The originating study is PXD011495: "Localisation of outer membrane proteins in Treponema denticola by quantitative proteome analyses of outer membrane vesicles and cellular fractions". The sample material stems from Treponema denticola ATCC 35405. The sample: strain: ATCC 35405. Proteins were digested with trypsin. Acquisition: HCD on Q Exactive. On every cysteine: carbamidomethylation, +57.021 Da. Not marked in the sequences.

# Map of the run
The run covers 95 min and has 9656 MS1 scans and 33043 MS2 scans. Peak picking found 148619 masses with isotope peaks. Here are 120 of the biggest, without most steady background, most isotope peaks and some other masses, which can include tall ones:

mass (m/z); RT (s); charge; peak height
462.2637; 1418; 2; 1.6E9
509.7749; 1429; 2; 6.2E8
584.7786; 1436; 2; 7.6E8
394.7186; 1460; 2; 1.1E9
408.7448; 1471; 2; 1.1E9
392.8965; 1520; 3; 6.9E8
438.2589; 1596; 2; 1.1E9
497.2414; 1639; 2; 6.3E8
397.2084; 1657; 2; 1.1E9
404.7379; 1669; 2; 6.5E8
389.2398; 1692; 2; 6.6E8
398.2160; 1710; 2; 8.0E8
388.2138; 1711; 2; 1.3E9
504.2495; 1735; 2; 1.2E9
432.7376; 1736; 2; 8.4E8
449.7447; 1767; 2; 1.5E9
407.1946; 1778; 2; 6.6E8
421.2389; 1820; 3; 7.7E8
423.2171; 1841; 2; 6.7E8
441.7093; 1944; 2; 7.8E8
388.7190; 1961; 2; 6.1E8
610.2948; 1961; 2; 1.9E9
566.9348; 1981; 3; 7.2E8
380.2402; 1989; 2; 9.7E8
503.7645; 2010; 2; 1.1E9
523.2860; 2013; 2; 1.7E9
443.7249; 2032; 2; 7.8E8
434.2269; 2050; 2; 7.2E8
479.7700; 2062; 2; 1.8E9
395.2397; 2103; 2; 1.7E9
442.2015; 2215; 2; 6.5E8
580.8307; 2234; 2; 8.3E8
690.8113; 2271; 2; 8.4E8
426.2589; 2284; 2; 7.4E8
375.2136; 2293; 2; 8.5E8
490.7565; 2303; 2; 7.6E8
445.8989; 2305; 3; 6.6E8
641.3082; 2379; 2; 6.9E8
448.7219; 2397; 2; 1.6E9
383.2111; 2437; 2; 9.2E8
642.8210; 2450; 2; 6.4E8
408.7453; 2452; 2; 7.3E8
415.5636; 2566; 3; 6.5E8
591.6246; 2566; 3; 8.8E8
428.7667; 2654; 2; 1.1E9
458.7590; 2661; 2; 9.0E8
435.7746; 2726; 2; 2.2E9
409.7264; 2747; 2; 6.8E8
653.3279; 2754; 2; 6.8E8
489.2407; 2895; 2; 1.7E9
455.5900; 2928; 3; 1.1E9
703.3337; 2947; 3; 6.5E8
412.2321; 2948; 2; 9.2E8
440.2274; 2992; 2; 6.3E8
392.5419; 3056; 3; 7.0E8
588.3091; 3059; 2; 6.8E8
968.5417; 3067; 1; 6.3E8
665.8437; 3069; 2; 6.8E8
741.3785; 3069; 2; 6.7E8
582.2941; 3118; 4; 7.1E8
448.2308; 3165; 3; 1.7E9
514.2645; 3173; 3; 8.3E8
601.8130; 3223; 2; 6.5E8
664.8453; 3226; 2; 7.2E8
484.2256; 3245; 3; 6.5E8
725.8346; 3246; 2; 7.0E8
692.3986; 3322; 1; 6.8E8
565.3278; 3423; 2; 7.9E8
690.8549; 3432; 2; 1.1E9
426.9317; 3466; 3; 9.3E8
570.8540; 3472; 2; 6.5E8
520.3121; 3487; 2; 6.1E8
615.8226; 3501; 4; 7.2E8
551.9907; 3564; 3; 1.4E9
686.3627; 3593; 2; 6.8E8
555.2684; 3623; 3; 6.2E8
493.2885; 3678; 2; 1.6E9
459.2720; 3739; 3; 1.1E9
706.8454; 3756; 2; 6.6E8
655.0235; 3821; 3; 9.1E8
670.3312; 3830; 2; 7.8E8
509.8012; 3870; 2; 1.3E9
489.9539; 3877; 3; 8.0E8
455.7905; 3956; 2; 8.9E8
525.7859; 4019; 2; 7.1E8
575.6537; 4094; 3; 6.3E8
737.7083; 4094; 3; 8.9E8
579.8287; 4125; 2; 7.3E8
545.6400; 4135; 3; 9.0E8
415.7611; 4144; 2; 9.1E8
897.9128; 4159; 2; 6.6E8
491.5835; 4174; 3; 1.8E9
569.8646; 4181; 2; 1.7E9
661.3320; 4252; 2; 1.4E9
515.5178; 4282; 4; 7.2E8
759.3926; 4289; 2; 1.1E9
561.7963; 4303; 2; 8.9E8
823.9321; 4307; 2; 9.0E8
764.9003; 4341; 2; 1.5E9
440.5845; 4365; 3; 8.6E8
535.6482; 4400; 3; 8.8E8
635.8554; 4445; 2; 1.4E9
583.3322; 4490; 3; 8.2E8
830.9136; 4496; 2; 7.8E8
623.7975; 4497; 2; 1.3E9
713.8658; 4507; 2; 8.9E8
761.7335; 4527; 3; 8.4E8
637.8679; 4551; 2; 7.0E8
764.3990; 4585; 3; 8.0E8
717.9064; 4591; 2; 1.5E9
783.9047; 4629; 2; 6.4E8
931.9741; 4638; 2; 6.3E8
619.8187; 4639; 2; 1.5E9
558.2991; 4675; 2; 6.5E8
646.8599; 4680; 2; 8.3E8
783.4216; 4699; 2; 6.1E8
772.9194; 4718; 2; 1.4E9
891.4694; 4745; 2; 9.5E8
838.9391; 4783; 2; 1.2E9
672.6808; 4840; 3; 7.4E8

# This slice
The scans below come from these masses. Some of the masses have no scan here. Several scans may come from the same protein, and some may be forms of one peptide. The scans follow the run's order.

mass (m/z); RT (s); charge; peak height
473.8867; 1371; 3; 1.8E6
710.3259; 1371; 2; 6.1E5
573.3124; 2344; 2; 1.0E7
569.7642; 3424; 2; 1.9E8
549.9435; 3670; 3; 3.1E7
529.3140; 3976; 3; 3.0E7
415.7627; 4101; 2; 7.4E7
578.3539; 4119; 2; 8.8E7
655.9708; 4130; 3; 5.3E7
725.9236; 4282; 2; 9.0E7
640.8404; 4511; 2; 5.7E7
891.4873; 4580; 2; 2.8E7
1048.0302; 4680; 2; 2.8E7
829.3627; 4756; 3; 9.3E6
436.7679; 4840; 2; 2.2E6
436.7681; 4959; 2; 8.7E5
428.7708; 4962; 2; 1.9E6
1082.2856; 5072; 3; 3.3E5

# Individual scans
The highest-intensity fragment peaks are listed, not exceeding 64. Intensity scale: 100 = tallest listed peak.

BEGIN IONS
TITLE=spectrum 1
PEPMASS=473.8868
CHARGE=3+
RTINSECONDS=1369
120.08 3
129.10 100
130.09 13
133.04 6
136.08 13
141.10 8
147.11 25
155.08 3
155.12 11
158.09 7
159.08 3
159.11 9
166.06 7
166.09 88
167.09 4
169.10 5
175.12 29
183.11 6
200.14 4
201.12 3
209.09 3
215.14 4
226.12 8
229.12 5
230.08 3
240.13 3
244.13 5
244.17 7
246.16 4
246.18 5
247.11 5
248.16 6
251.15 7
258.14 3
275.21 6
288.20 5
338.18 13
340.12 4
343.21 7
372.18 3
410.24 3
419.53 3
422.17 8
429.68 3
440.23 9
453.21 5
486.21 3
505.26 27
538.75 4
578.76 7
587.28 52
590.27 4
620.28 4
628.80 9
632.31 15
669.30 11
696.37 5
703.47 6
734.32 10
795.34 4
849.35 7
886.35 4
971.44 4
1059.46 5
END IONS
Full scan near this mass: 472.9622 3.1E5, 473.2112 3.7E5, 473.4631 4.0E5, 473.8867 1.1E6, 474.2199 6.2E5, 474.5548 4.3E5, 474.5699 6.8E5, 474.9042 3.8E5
Ions assigned: 175.12 -> y1 +R; 288.20 -> y2 +I; 505.26 -> y4 +GC; 620.28 -> y5 +D; 734.32 -> y6 +N; 849.35 -> y7 +D; 538.75 -> y9(2+) +AR; 587.28 -> y10(2+) +P; 247.11 -> b2 +VM(ox); 158.09 -> y1-NH3; 1059.46 -> y9-NH3; 578.76 -> y10-NH3(2+); 183.11 -> b2-CH4SO; 669.30 -> b6-NH3; 440.23 -> internal-PARD; 133.04 -> immonium C(cam)
Shortlist:
#1 VM(ox)PARDNDGCIR: very high, 99%
From: Glutamate mutase epsilon subunit (glmE, Q73KI2)

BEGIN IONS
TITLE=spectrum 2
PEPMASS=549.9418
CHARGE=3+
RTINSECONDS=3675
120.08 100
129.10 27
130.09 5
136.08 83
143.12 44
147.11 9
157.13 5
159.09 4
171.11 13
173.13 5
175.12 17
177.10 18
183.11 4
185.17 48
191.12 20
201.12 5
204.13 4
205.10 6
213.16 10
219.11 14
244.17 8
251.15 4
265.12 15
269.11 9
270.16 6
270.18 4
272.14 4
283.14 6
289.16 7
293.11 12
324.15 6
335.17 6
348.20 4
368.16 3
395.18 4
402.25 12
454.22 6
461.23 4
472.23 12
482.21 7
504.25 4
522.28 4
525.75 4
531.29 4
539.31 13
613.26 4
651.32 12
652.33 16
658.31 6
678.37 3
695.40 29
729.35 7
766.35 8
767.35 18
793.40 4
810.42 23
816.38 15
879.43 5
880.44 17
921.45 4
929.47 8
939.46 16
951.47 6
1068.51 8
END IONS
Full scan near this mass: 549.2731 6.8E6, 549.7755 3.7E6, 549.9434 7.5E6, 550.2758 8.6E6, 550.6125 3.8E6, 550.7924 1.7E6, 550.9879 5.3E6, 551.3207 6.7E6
Ions assigned: 175.12 -> y1 +R; 289.16 -> y2 +N; 402.25 -> y3 +L; 539.31 -> y4 +H; 270.16 -> y4(2+); 695.40 -> y6 +GV; 348.20 -> y6(2+); 810.42 -> y7 +N(deam); 939.46 -> y8 +E; 1068.51 -> y9 +E; 213.16 -> b2 +LV; 270.18 -> b3 +G; 272.14 -> y2-NH3; 522.28 -> y4-NH3; 678.37 -> y6-NH3; 793.40 -> y7-NH3; 921.45 -> y8-H2O; 461.23 -> y8-H2O(2+); 525.75 -> y9-H2O(2+); 185.17 -> a2; 177.10 -> internal-GF-CO; 205.10 -> internal-GF; 251.15 -> internal-HL; 265.12 -> internal-YE-CO; 293.11 -> internal-YE; 368.16 -> internal-GFY; 120.08 -> immonium F; 136.08 -> immonium Y
Shortlist:
#1 LVGFYEEN(deam)GVHLNR: very high, 99%
From: Glutamate mutase epsilon subunit (glmE, Q73KI2)

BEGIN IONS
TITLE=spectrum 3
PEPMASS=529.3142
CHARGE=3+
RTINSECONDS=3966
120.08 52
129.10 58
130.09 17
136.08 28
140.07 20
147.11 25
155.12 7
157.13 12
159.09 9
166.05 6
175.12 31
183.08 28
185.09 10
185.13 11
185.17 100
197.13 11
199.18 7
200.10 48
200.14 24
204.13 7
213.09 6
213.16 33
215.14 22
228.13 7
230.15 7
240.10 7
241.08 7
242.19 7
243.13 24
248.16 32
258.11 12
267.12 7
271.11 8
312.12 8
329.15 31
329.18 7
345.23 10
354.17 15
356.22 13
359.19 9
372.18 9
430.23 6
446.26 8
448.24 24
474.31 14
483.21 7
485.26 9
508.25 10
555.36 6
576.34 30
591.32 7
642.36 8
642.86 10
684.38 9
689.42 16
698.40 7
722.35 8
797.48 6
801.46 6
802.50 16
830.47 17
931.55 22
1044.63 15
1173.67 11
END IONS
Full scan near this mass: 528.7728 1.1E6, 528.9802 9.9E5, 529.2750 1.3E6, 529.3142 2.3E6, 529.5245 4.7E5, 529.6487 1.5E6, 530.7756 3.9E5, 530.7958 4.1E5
Ions assigned: 147.11 -> y1 +K; 248.16 -> y2 +T; 448.24 -> y4 +AE; 576.34 -> y5 +K; 689.42 -> y6 +I; 802.50 -> y7 +L; 931.55 -> y8 +E; 1044.63 -> y9 +I; 1173.67 -> y10 +E; 213.16 -> b2 +VL; 129.10 -> y1-H2O; 130.09 -> y1-NH3; 230.15 -> y2-H2O; 359.19 -> y3-H2O; 430.23 -> y4-H2O; 642.36 -> y11-H2O(2+); 642.86 -> y11-NH3(2+); 185.17 -> a2; 329.15 -> internal-AQE; 329.18 -> internal-KAE; 354.17 -> internal-EIE-H2O; 356.22 -> internal-IEL; 372.18 -> internal-EIE; 485.26 -> internal-EIEL
Shortlist:
#1 VLAQEIELIKAETK via the M+1 peak: very high, 99%
From: Glutamate mutase epsilon subunit (glmE, Q73KI2)

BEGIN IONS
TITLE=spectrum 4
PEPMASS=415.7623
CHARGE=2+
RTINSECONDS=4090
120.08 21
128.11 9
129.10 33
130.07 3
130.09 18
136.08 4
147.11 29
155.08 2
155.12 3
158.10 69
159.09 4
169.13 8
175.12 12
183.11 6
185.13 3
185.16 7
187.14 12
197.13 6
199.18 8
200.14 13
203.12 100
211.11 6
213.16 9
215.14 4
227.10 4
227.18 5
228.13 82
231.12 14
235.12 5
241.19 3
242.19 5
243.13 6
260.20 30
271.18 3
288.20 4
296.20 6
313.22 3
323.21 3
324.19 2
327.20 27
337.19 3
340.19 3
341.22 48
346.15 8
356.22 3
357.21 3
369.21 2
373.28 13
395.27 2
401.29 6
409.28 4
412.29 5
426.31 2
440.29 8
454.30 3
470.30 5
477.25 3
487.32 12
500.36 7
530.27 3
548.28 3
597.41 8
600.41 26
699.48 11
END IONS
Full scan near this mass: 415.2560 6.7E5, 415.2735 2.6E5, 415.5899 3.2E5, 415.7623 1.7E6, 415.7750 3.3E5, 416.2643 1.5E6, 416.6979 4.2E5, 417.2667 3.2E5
Ions assigned: 147.11 -> y1 +K; 260.20 -> y2 +L; 373.28 -> y3 +L; 487.32 -> y4 +N; 600.41 -> y5 +L; 699.48 -> y6 +V; 231.12 -> b2 +MV; 129.10 -> y1-H2O; 130.09 -> y1-NH3; 242.19 -> y2-H2O; 470.30 -> y4-NH3; 203.12 -> a2; 327.20 -> internal-VLN; 341.22 -> internal-LNL; 440.29 -> internal-VLNL; 454.30 -> internal-LNLL
Shortlist:
#1 MVLNLLK: very high, 99%
From: Glutamate mutase epsilon subunit (glmE, Q73KI2)
Probably co-isolated: HPELAVPVILR, 3+, precursor 415.26. Ions: 175.12 -> y1; 235.12 -> b2; 288.20 -> y2; 401.29 -> y3; 477.25 -> b4; 500.36 -> y4; 548.28 -> b5; 597.41 -> y5

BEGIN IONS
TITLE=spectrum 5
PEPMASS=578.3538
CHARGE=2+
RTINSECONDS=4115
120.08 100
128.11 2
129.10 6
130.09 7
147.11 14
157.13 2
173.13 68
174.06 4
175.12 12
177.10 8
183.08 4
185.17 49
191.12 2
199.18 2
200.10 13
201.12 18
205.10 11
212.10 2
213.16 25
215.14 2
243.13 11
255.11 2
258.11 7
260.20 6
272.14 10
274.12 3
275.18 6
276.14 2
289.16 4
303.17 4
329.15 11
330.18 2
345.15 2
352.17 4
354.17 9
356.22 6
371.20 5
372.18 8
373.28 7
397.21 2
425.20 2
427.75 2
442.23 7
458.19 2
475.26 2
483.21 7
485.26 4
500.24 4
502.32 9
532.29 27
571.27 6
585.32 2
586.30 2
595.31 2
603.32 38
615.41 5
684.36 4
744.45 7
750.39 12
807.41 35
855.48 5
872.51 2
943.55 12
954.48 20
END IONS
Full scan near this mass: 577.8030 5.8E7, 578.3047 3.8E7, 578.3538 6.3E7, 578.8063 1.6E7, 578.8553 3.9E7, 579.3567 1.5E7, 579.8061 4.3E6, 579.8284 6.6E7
Ions assigned: 147.11 -> y1 +K; 260.20 -> y2 +I; 373.28 -> y3 +L; 502.32 -> y4 +E; 615.41 -> y5 +I; 744.45 -> y6 +E; 872.51 -> y7 +Q; 943.55 -> y8 +A; 213.16 -> b2 +VL; 129.10 -> y1-H2O; 130.09 -> y1-NH3; 855.48 -> y7-NH3; 427.75 -> y7-H2O(2+); 185.17 -> a2; 329.15 -> internal-AQE; 354.17 -> internal-EIE-H2O; 356.22 -> internal-IEL; 372.18 -> internal-EIE; 442.23 -> internal-LAQE; 485.26 -> internal-EIEL; 500.24 -> internal-QEIE
Shortlist:
#1 VLAQEIELIK: very high, 99%
From: Glutamate mutase epsilon subunit (glmE, Q73KI2)

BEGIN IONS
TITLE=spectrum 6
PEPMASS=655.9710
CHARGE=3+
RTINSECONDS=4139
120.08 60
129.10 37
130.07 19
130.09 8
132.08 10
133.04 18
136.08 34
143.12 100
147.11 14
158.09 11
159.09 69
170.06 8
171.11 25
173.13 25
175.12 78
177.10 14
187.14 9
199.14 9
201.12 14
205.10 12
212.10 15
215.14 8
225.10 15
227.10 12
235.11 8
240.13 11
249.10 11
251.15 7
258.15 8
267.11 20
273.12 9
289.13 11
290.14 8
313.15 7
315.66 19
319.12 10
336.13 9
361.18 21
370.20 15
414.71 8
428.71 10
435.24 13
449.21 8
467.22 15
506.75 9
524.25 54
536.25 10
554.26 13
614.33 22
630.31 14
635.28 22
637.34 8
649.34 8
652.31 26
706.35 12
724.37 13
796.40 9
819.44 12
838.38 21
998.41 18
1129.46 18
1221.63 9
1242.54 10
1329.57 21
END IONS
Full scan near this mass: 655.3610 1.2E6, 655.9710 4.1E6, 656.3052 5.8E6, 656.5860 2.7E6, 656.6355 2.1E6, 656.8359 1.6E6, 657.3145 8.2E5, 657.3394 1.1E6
Ions assigned: 175.12 -> y1 +R; 290.14 -> y2 +D; 361.18 -> y3 +A; 524.25 -> y4 +Y; 652.31 -> y5 +Q; 838.38 -> y6 +W; 998.41 -> y7 +C; 1129.46 -> y8 +M; 1242.54 -> y9 +I; 1329.57 -> y10 +S; 171.11 -> b2 +AV; 258.15 -> b3 +S; 637.34 -> b6 +IEH; 724.37 -> b7 +S; 158.09 -> y1-NH3; 273.12 -> y2-NH3; 635.28 -> y5-NH3; 240.13 -> b3-H2O; 706.35 -> b7-H2O; 819.44 -> b8-H2O; 143.12 -> a2; 173.13 -> internal-SI-CO; 201.12 -> internal-SI; 225.10 -> internal-HS; 235.11 -> internal-YA; 249.10 -> internal-EH-H2O; 267.11 -> internal-EH; 467.22 -> internal-SIEH; 133.04 -> immonium C(cam); 136.08 -> immonium Y; 159.09 -> immonium W
Shortlist:
#1 AVSIEHSIMCWQYADR: very high, 99%
From: Glutamate mutase epsilon subunit (glmE, Q73KI2)

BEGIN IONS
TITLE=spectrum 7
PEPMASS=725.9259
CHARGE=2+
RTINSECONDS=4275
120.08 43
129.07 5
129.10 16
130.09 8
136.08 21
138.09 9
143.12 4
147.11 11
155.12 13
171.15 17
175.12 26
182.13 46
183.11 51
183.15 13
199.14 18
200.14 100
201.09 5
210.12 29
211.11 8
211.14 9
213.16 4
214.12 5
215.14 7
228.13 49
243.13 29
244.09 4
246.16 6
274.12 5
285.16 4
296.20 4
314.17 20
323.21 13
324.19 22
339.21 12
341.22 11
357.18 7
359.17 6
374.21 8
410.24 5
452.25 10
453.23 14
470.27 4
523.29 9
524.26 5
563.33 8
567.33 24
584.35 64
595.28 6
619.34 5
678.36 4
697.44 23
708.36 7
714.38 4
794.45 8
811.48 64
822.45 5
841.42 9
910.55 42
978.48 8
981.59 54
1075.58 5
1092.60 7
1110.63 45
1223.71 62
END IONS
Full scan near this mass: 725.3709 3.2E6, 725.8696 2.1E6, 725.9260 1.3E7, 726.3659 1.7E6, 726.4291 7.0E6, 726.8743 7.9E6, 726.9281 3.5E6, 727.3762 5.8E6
Ions assigned: 175.12 -> y1 +R; 246.16 -> y2 +A; 374.21 -> y3 +Q; 584.35 -> y5 +PL; 697.44 -> y6 +L; 811.48 -> y7 +N; 910.55 -> y8 +V; 981.59 -> y9 +A; 1110.63 -> y10 +E; 1223.71 -> y11 +L; 228.13 -> b2 +QV; 341.22 -> b3 +L; 567.33 -> y5-NH3; 794.45 -> y7-NH3; 210.12 -> b2-H2O; 211.11 -> b2-NH3; 323.21 -> b3-H2O; 324.19 -> b3-NH3; 452.25 -> b4-H2O; 453.23 -> b4-NH3; 523.29 -> b5-H2O; 200.14 -> a2; 183.15 -> internal-LP-CO; 201.09 -> internal-EA; 211.14 -> internal-LP; 213.16 -> internal-VL; 214.12 -> internal-VN; 215.14 -> internal-LE-CO; 243.13 -> internal-LE; 285.16 -> internal-AVN; 314.17 -> internal-LEA
Shortlist:
#1 QVLEAVNLPLQAR: very high, 99%
From: Glutamate mutase epsilon subunit (glmE, Q73KI2)
Probably co-isolated: NLMLHYDFLQR, 2+, precursor 725.37. Ions: 359.17 -> b3; 563.33 -> y4; 678.36 -> y5; 841.42 -> y6; 978.48 -> y7

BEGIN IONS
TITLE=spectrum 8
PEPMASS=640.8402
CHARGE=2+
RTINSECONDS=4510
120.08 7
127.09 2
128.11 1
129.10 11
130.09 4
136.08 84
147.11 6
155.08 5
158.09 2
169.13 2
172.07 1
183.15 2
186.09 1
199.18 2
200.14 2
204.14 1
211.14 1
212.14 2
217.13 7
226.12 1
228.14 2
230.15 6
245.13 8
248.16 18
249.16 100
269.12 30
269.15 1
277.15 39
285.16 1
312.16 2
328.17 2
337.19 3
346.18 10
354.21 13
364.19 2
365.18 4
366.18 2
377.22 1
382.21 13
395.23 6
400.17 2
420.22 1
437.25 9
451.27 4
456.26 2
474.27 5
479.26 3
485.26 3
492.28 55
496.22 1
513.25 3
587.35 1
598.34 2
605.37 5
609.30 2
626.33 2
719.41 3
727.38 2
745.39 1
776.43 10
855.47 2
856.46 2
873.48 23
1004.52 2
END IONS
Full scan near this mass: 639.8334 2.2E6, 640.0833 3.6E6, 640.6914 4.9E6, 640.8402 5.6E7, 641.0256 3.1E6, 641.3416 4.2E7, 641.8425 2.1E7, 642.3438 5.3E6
Ions assigned: 147.11 -> y1 +K; 248.16 -> y2 +T; 395.23 -> y3 +F; 492.28 -> y4 +P; 605.37 -> y5 +L; 719.41 -> y6 +N; 776.43 -> y7 +G; 873.48 -> y8 +P; 437.25 -> y8(2+); 1004.52 -> y9 +M; 277.15 -> b2 +YL; 129.10 -> y1-H2O; 130.09 -> y1-NH3; 230.15 -> y2-H2O; 377.22 -> y3-H2O; 474.27 -> y4-H2O; 587.35 -> y5-H2O; 855.47 -> y8-H2O; 856.46 -> y8-NH3; 249.16 -> a2; 127.09 -> internal-PG-CO; 155.08 -> internal-PG; 172.07 -> internal-GN; 183.15 -> internal-LP-CO; 200.14 -> internal-NL-CO; 211.14 -> internal-LP; 217.13 -> internal-PF-CO; 228.14 -> internal-NL; 245.13 -> internal-PF; 269.12 -> internal-PGN; 285.16 -> internal-GNL; 328.17 -> internal-PFT-H2O; 346.18 -> internal-PFT; 382.21 -> internal-PGNL; 400.17 -> internal-MPGN; 479.26 -> internal-PGNLP; 626.33 -> internal-PGNLPF; 120.08 -> immonium F; 136.08 -> immonium Y
Shortlist:
#1 YLMPGNLPFTK: very high, 99%
From: Glutamate mutase epsilon subunit (glmE, Q73KI2)

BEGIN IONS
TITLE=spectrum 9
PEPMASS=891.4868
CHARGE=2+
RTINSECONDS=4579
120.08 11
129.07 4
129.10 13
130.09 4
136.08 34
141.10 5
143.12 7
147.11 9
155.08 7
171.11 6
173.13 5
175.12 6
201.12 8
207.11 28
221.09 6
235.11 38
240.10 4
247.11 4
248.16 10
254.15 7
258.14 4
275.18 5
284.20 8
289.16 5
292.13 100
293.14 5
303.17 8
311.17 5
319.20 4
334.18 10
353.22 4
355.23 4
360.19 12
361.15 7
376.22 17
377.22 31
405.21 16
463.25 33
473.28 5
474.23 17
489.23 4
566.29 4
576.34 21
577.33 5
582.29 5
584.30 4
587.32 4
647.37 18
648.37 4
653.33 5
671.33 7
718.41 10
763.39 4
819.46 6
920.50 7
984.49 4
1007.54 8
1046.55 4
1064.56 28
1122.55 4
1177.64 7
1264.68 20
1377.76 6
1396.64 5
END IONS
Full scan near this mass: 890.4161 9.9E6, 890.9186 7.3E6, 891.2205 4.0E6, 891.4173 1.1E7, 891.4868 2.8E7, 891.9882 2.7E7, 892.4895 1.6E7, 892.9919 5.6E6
Ions assigned: 147.11 -> y1 +K; 248.16 -> y2 +T; 319.20 -> y3 +A; 376.22 -> y4 +G; 463.25 -> y5 +S; 576.34 -> y6 +L; 647.37 -> y7 +A; 819.46 -> y9 +TA; 920.50 -> y10 +T; 1007.54 -> y11 +S; 1177.64 -> y13 +LG; 1264.68 -> y14 +S; 1377.76 -> y15 +I; 235.11 -> b2 +AY; 292.13 -> b3 +G; 405.21 -> b4 +L; 718.41 -> b7 +ISL; 1064.56 -> b11; 129.10 -> y1-H2O; 130.09 -> y1-NH3; 587.32 -> b6-H2O; 1046.55 -> b11-H2O; 207.11 -> a2; 377.22 -> a4; 129.07 -> internal-GA; 143.12 -> internal-GL-CO; 171.11 -> internal-GL; 173.13 -> internal-IS-CO; 201.12 -> internal-IS; 221.09 -> internal-YG; 258.14 -> internal-SLG; 284.20 -> internal-GLI; 334.18 -> internal-YGL; 136.08 -> immonium Y
Shortlist:
#1 AYGLISLGSTTAALSGATK: very high, 99%
From: Glutamate mutase epsilon subunit (glmE, Q73KI2)

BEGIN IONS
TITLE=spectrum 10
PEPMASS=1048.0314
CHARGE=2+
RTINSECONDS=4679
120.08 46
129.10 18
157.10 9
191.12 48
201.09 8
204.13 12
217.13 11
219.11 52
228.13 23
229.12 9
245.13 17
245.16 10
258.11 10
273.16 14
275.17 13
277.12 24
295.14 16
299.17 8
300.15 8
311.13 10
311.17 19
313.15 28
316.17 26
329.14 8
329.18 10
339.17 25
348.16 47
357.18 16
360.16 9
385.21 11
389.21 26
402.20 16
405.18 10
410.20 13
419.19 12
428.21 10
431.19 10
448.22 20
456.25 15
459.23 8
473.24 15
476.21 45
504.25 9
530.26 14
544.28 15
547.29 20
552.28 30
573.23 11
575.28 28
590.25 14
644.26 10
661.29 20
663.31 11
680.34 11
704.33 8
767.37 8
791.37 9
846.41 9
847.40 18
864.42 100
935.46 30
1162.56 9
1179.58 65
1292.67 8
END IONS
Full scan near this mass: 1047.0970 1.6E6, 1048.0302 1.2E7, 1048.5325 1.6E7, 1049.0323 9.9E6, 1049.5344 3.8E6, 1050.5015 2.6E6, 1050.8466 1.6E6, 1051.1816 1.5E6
Ions assigned: 204.13 -> y2 +GK; 275.17 -> y3 +A; 389.21 -> y4 +N; 552.28 -> y5 +Y; 680.34 -> y6 +Q; 767.37 -> y7 +S; 864.42 -> y8 +P; 935.46 -> y9 +A; 1179.58 -> y11 +PF; 1292.67 -> y12 +I; 219.11 -> b2 +AF; 348.16 -> b3 +E; 419.19 -> b4 +A; 476.21 -> b5 +G; 575.28 -> b6 +V; 129.10 -> y1-H2O; 663.31 -> y6-NH3; 846.41 -> y8-H2O; 847.40 -> y8-NH3; 1162.56 -> y11-NH3; 191.12 -> a2; 448.22 -> a5; 157.10 -> internal-GV; 201.09 -> internal-EA; 217.13 -> internal-PF-CO; 228.13 -> internal-AGV; 229.12 -> internal-ID; 245.13 -> internal-PF; 258.11 -> internal-EAG; 277.12 -> internal-FE; 295.14 -> internal-PSQ-H2O; 313.15 -> internal-PSQ; 316.17 -> internal-PFA; 357.18 -> internal-EAGV; 385.21 -> internal-GVID; 405.18 -> internal-FEAG; 473.24 -> internal-DIPF; 590.25 -> internal-PSQYN; 661.29 -> internal-PSQYNA; 120.08 -> immonium F
Shortlist:
#1 AFEAGVIDIPFAPSQYNAGK: very high, 99%
From: Glutamate mutase epsilon subunit (glmE, Q73KI2)

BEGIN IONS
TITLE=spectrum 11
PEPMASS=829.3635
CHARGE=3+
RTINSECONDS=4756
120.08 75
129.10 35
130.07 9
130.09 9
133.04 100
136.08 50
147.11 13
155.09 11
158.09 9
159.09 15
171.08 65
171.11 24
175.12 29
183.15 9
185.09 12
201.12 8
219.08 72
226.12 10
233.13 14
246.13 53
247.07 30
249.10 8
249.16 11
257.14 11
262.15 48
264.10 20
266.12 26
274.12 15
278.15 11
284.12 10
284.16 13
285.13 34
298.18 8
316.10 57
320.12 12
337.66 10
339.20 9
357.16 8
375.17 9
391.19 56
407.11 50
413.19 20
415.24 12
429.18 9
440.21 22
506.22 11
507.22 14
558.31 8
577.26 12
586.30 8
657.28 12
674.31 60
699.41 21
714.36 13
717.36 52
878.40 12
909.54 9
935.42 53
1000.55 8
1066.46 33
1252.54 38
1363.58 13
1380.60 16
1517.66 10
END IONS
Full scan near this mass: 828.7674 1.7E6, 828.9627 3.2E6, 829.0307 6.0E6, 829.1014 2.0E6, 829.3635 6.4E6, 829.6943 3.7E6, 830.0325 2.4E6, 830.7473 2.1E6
Ions assigned: 175.12 -> y1 +R; 262.15 -> y2 +S; 391.19 -> y3 +E; 506.22 -> y4 +D; 577.26 -> y5 +A; 674.31 -> y6 +P; 337.66 -> y6(2+); 878.40 -> y8 +GF; 935.42 -> y9 +G; 1066.46 -> y10 +M; 1252.54 -> y11 +W; 1380.60 -> y12 +Q; 1517.66 -> y13 +H; 247.07 -> b2 +DM; 407.11 -> b3 +C; 158.09 -> y1-NH3; 657.28 -> y6-NH3; 1363.58 -> y12-NH3; 219.08 -> a2; 201.12 -> internal-TV; 246.13 -> internal-CI-CO; 257.14 -> internal-FH-CO; 266.12 -> internal-HQ; 274.12 -> internal-CI; 284.12 -> internal-PAD; 285.13 -> internal-FH; 357.16 -> internal-CIT-H2O; 375.17 -> internal-CIT; 413.19 -> internal-FHQ; 120.08 -> immonium F; 133.04 -> immonium C(cam); 159.09 -> immonium W; 507.22 -> y4 iso1
Shortlist:
#1 DMCITTVFHQWMGGFPADESR via the M+1 peak: very high, 99%
From: Glutamate mutase epsilon subunit (glmE, Q73KI2)

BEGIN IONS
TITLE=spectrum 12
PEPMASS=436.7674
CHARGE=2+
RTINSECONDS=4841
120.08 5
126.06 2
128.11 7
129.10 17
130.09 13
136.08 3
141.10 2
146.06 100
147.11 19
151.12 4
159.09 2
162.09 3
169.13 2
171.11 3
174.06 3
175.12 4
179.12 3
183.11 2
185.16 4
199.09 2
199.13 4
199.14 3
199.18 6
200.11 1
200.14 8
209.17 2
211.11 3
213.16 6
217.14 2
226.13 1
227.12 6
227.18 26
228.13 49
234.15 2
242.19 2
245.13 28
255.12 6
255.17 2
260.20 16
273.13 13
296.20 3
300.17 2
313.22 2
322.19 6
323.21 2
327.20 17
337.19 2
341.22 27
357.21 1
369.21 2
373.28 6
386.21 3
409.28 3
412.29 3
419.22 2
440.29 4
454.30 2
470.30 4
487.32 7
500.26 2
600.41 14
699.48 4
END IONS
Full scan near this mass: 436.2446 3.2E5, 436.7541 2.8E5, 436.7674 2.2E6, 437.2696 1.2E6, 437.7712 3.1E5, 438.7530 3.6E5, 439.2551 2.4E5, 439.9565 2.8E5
Relative to scan 4, the neutral mass is about 42.01 Da heavier. Recurring here: scan 4's y1, y2, y3, y4, y5 and y6. Shifted by that mass: that scan's b2 to 273.13.
Ions assigned: 147.11 -> y1 +K; 260.20 -> y2 +L; 373.28 -> y3 +L; 487.32 -> y4 +N; 600.41 -> y5 +L; 699.48 -> y6 +V; 174.06 -> b1 +(ac)-M; 273.13 -> b2 +V; 386.21 -> b3 +L; 500.26 -> b4 +N; 129.10 -> y1-H2O; 130.09 -> y1-NH3; 242.19 -> y2-H2O; 470.30 -> y4-NH3; 255.12 -> b2-H2O; 146.06 -> a1; 245.13 -> a2; 185.16 -> internal-VL-CO; 199.18 -> internal-LL-CO; 200.14 -> internal-LN-CO; 213.16 -> internal-VL; 227.18 -> internal-LL; 228.13 -> internal-LN; 327.20 -> internal-VLN; 341.22 -> internal-LNL; 440.29 -> internal-VLNL; 454.30 -> internal-LNLL
Shortlist:
#1 (ac)-MVLNLLK: high, 85%
From: Glutamate mutase epsilon subunit (glmE, Q73KI2)

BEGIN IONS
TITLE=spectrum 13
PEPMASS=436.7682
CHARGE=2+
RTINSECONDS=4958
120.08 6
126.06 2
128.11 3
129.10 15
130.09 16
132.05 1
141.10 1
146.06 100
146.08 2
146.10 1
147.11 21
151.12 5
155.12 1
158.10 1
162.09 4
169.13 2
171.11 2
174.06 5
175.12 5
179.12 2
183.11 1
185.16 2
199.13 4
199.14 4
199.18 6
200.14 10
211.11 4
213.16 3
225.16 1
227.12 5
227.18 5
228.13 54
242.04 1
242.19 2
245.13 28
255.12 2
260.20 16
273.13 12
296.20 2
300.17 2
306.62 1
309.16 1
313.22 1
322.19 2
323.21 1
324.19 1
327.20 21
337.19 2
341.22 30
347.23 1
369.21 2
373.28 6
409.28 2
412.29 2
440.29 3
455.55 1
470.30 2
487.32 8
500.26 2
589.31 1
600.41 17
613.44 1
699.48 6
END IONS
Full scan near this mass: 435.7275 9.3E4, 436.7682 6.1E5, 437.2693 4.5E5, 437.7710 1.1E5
Relative to scan 4, this peptide measures about 42.01 Da heavier. Shared peaks include scan 4's y1, y2, y3, y4, y5 and y6. Moved by the same mass: that scan's b2 to 273.13.
Ions assigned: 147.11 -> y1 +K; 260.20 -> y2 +L; 373.28 -> y3 +L; 487.32 -> y4 +N; 600.41 -> y5 +L; 699.48 -> y6 +V; 174.06 -> b1 +(+26)-M(ox); 273.13 -> b2 +V; 500.26 -> b4 +LN; 129.10 -> y1-H2O; 130.09 -> y1-NH3; 242.19 -> y2-H2O; 470.30 -> y4-NH3; 255.12 -> b2-H2O; 146.06 -> a1; 245.13 -> a2; 185.16 -> internal-VL-CO; 199.18 -> internal-LL-CO; 200.14 -> internal-LN-CO; 213.16 -> internal-VL; 227.18 -> internal-LL; 228.13 -> internal-LN; 327.20 -> internal-VLN; 341.22 -> internal-LNL; 440.29 -> internal-VLNL
Shortlist:
#1 (+26)-M(ox)VLNLLK: high, 90%
From: Glutamate mutase epsilon subunit (glmE, Q73KI2)

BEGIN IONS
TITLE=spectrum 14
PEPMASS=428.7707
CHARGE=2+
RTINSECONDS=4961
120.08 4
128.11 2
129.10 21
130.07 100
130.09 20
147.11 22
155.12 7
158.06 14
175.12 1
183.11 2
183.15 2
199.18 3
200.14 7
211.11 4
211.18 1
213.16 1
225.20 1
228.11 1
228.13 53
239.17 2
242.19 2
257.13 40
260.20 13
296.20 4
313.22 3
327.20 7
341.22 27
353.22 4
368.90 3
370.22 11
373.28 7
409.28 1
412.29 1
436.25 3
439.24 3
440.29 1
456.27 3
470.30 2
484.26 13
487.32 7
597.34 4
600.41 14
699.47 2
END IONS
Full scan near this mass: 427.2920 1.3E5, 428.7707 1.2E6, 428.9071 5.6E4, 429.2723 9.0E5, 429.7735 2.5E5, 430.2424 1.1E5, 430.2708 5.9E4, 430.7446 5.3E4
Against scan 13, the neutral mass is about 16.00 Da lighter. The peaks in common include scan 13's y1, y2, y3, y4, y5 and y6. Moved by the same mass: scan 13's b1 to 158.06, b2 to 257.13, b4 to 484.26.
Ions assigned: 147.11 -> y1 +K; 260.20 -> y2 +L; 373.28 -> y3 +L; 487.32 -> y4 +N; 600.41 -> y5 +L; 699.47 -> y6 +V; 158.06 -> b1 +(+26)-M; 257.13 -> b2 +V; 370.22 -> b3 +L; 484.26 -> b4 +N; 597.34 -> b5 +L; 129.10 -> y1-H2O; 130.09 -> y1-NH3; 242.19 -> y2-H2O; 470.30 -> y4-NH3; 130.07 -> a1; 456.27 -> a4; 200.14 -> internal-LN-CO; 213.16 -> internal-VL; 228.13 -> internal-LN; 327.20 -> internal-VLN; 341.22 -> internal-LNL; 440.29 -> internal-VLNL
Shortlist:
#1 (+26)-MVLNLLK: high, 90%
From: Glutamate mutase epsilon subunit (glmE, Q73KI2)

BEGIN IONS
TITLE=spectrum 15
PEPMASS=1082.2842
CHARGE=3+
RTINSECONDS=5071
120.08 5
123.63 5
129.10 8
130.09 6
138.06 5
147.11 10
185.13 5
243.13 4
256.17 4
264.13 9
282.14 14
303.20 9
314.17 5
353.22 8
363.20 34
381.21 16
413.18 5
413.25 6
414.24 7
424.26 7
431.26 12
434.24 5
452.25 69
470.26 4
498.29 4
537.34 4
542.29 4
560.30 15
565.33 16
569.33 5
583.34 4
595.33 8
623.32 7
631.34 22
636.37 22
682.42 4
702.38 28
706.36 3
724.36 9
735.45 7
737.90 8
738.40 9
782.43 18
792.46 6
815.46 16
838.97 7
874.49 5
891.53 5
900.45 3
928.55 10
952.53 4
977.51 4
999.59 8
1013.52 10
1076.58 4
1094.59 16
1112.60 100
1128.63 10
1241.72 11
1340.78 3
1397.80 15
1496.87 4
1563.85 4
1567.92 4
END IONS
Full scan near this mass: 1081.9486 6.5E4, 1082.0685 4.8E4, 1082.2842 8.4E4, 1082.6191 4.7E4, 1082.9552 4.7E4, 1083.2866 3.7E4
Ions assigned: 147.11 -> y1 +K; 303.20 -> y3 +GV; 431.26 -> y4 +Q; 560.30 -> y5 +E; 631.34 -> y6 +A; 702.38 -> y7 +A; 815.46 -> y8 +L; 928.55 -> y9 +L; 999.59 -> y10 +A; 1128.63 -> y11 +E; 1241.72 -> y12 +I; 1340.78 -> y13 +V; 1397.80 -> y14 +G; 1496.87 -> y15 +V; 1567.92 -> y16 +A; 900.45 -> b9; 1013.52 -> b10 +L; 1112.60 -> b11 +V; 1563.85 -> b16; 129.10 -> y1-H2O; 130.09 -> y1-NH3; 414.24 -> y4-NH3; 542.29 -> y5-H2O; 413.18 -> b4-H2O; 623.32 -> b6-H2O; 724.36 -> b7-H2O; 1094.59 -> b11-H2O; 185.13 -> internal-AI; 243.13 -> internal-IE; 256.17 -> internal-AIA; 264.13 -> internal-PPS-H2O; 282.14 -> internal-PPS; 314.17 -> internal-IEA; 381.21 -> internal-VPPS; 452.25 -> internal-PPSVA; 470.26 -> internal-PLTGT; 565.33 -> internal-PPSVAI; 583.34 -> internal-PLTGTL; 120.08 -> immonium F
Shortlist:
#1 EPFGPLTGTLVPPSVAIAVGVIEALLAAEQGVK via the M+1 peak: very high, 99%
From: Glutamate mutase epsilon subunit (glmE, Q73KI2)

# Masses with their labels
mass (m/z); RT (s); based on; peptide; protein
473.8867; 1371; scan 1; VM(ox)PARDNDGCIR; glmE
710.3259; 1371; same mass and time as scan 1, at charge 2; VM(ox)PARDNDGCIR; glmE
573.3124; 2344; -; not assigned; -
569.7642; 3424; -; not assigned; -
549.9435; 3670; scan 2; LVGFYEEN(deam)GVHLNR; glmE
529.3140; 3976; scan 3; VLAQEIELIKAETK via the M+1 peak; glmE
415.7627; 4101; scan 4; MVLNLLK; glmE
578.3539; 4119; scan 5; VLAQEIELIK; glmE
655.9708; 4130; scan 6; AVSIEHSIMCWQYADR; glmE
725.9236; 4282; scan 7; QVLEAVNLPLQAR; glmE
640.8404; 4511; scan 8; YLMPGNLPFTK; glmE
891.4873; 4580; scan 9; AYGLISLGSTTAALSGATK; glmE
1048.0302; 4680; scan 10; AFEAGVIDIPFAPSQYNAGK; glmE
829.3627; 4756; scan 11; DMCITTVFHQWMGGFPADESR via the M+1 peak; glmE
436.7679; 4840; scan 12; (ac)-MVLNLLK; glmE
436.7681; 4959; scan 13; (+26)-M(ox)VLNLLK; glmE
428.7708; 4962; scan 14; (+26)-MVLNLLK; glmE
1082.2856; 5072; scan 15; EPFGPLTGTLVPPSVAIAVGVIEALLAAEQGVK via the M+1 peak; glmE

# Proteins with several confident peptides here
- Scans 1, 2, 3, 4, 5, 6, 7, 8, 9, 10, 11, 12, 13, 14 and 15: 12 peptides of Glutamate mutase epsilon subunit (glmE, Q73KI2). These scans cover residues 137-149, 184-246, 283-322, 349-355, 364-377 and 398-440 of its 485 residues.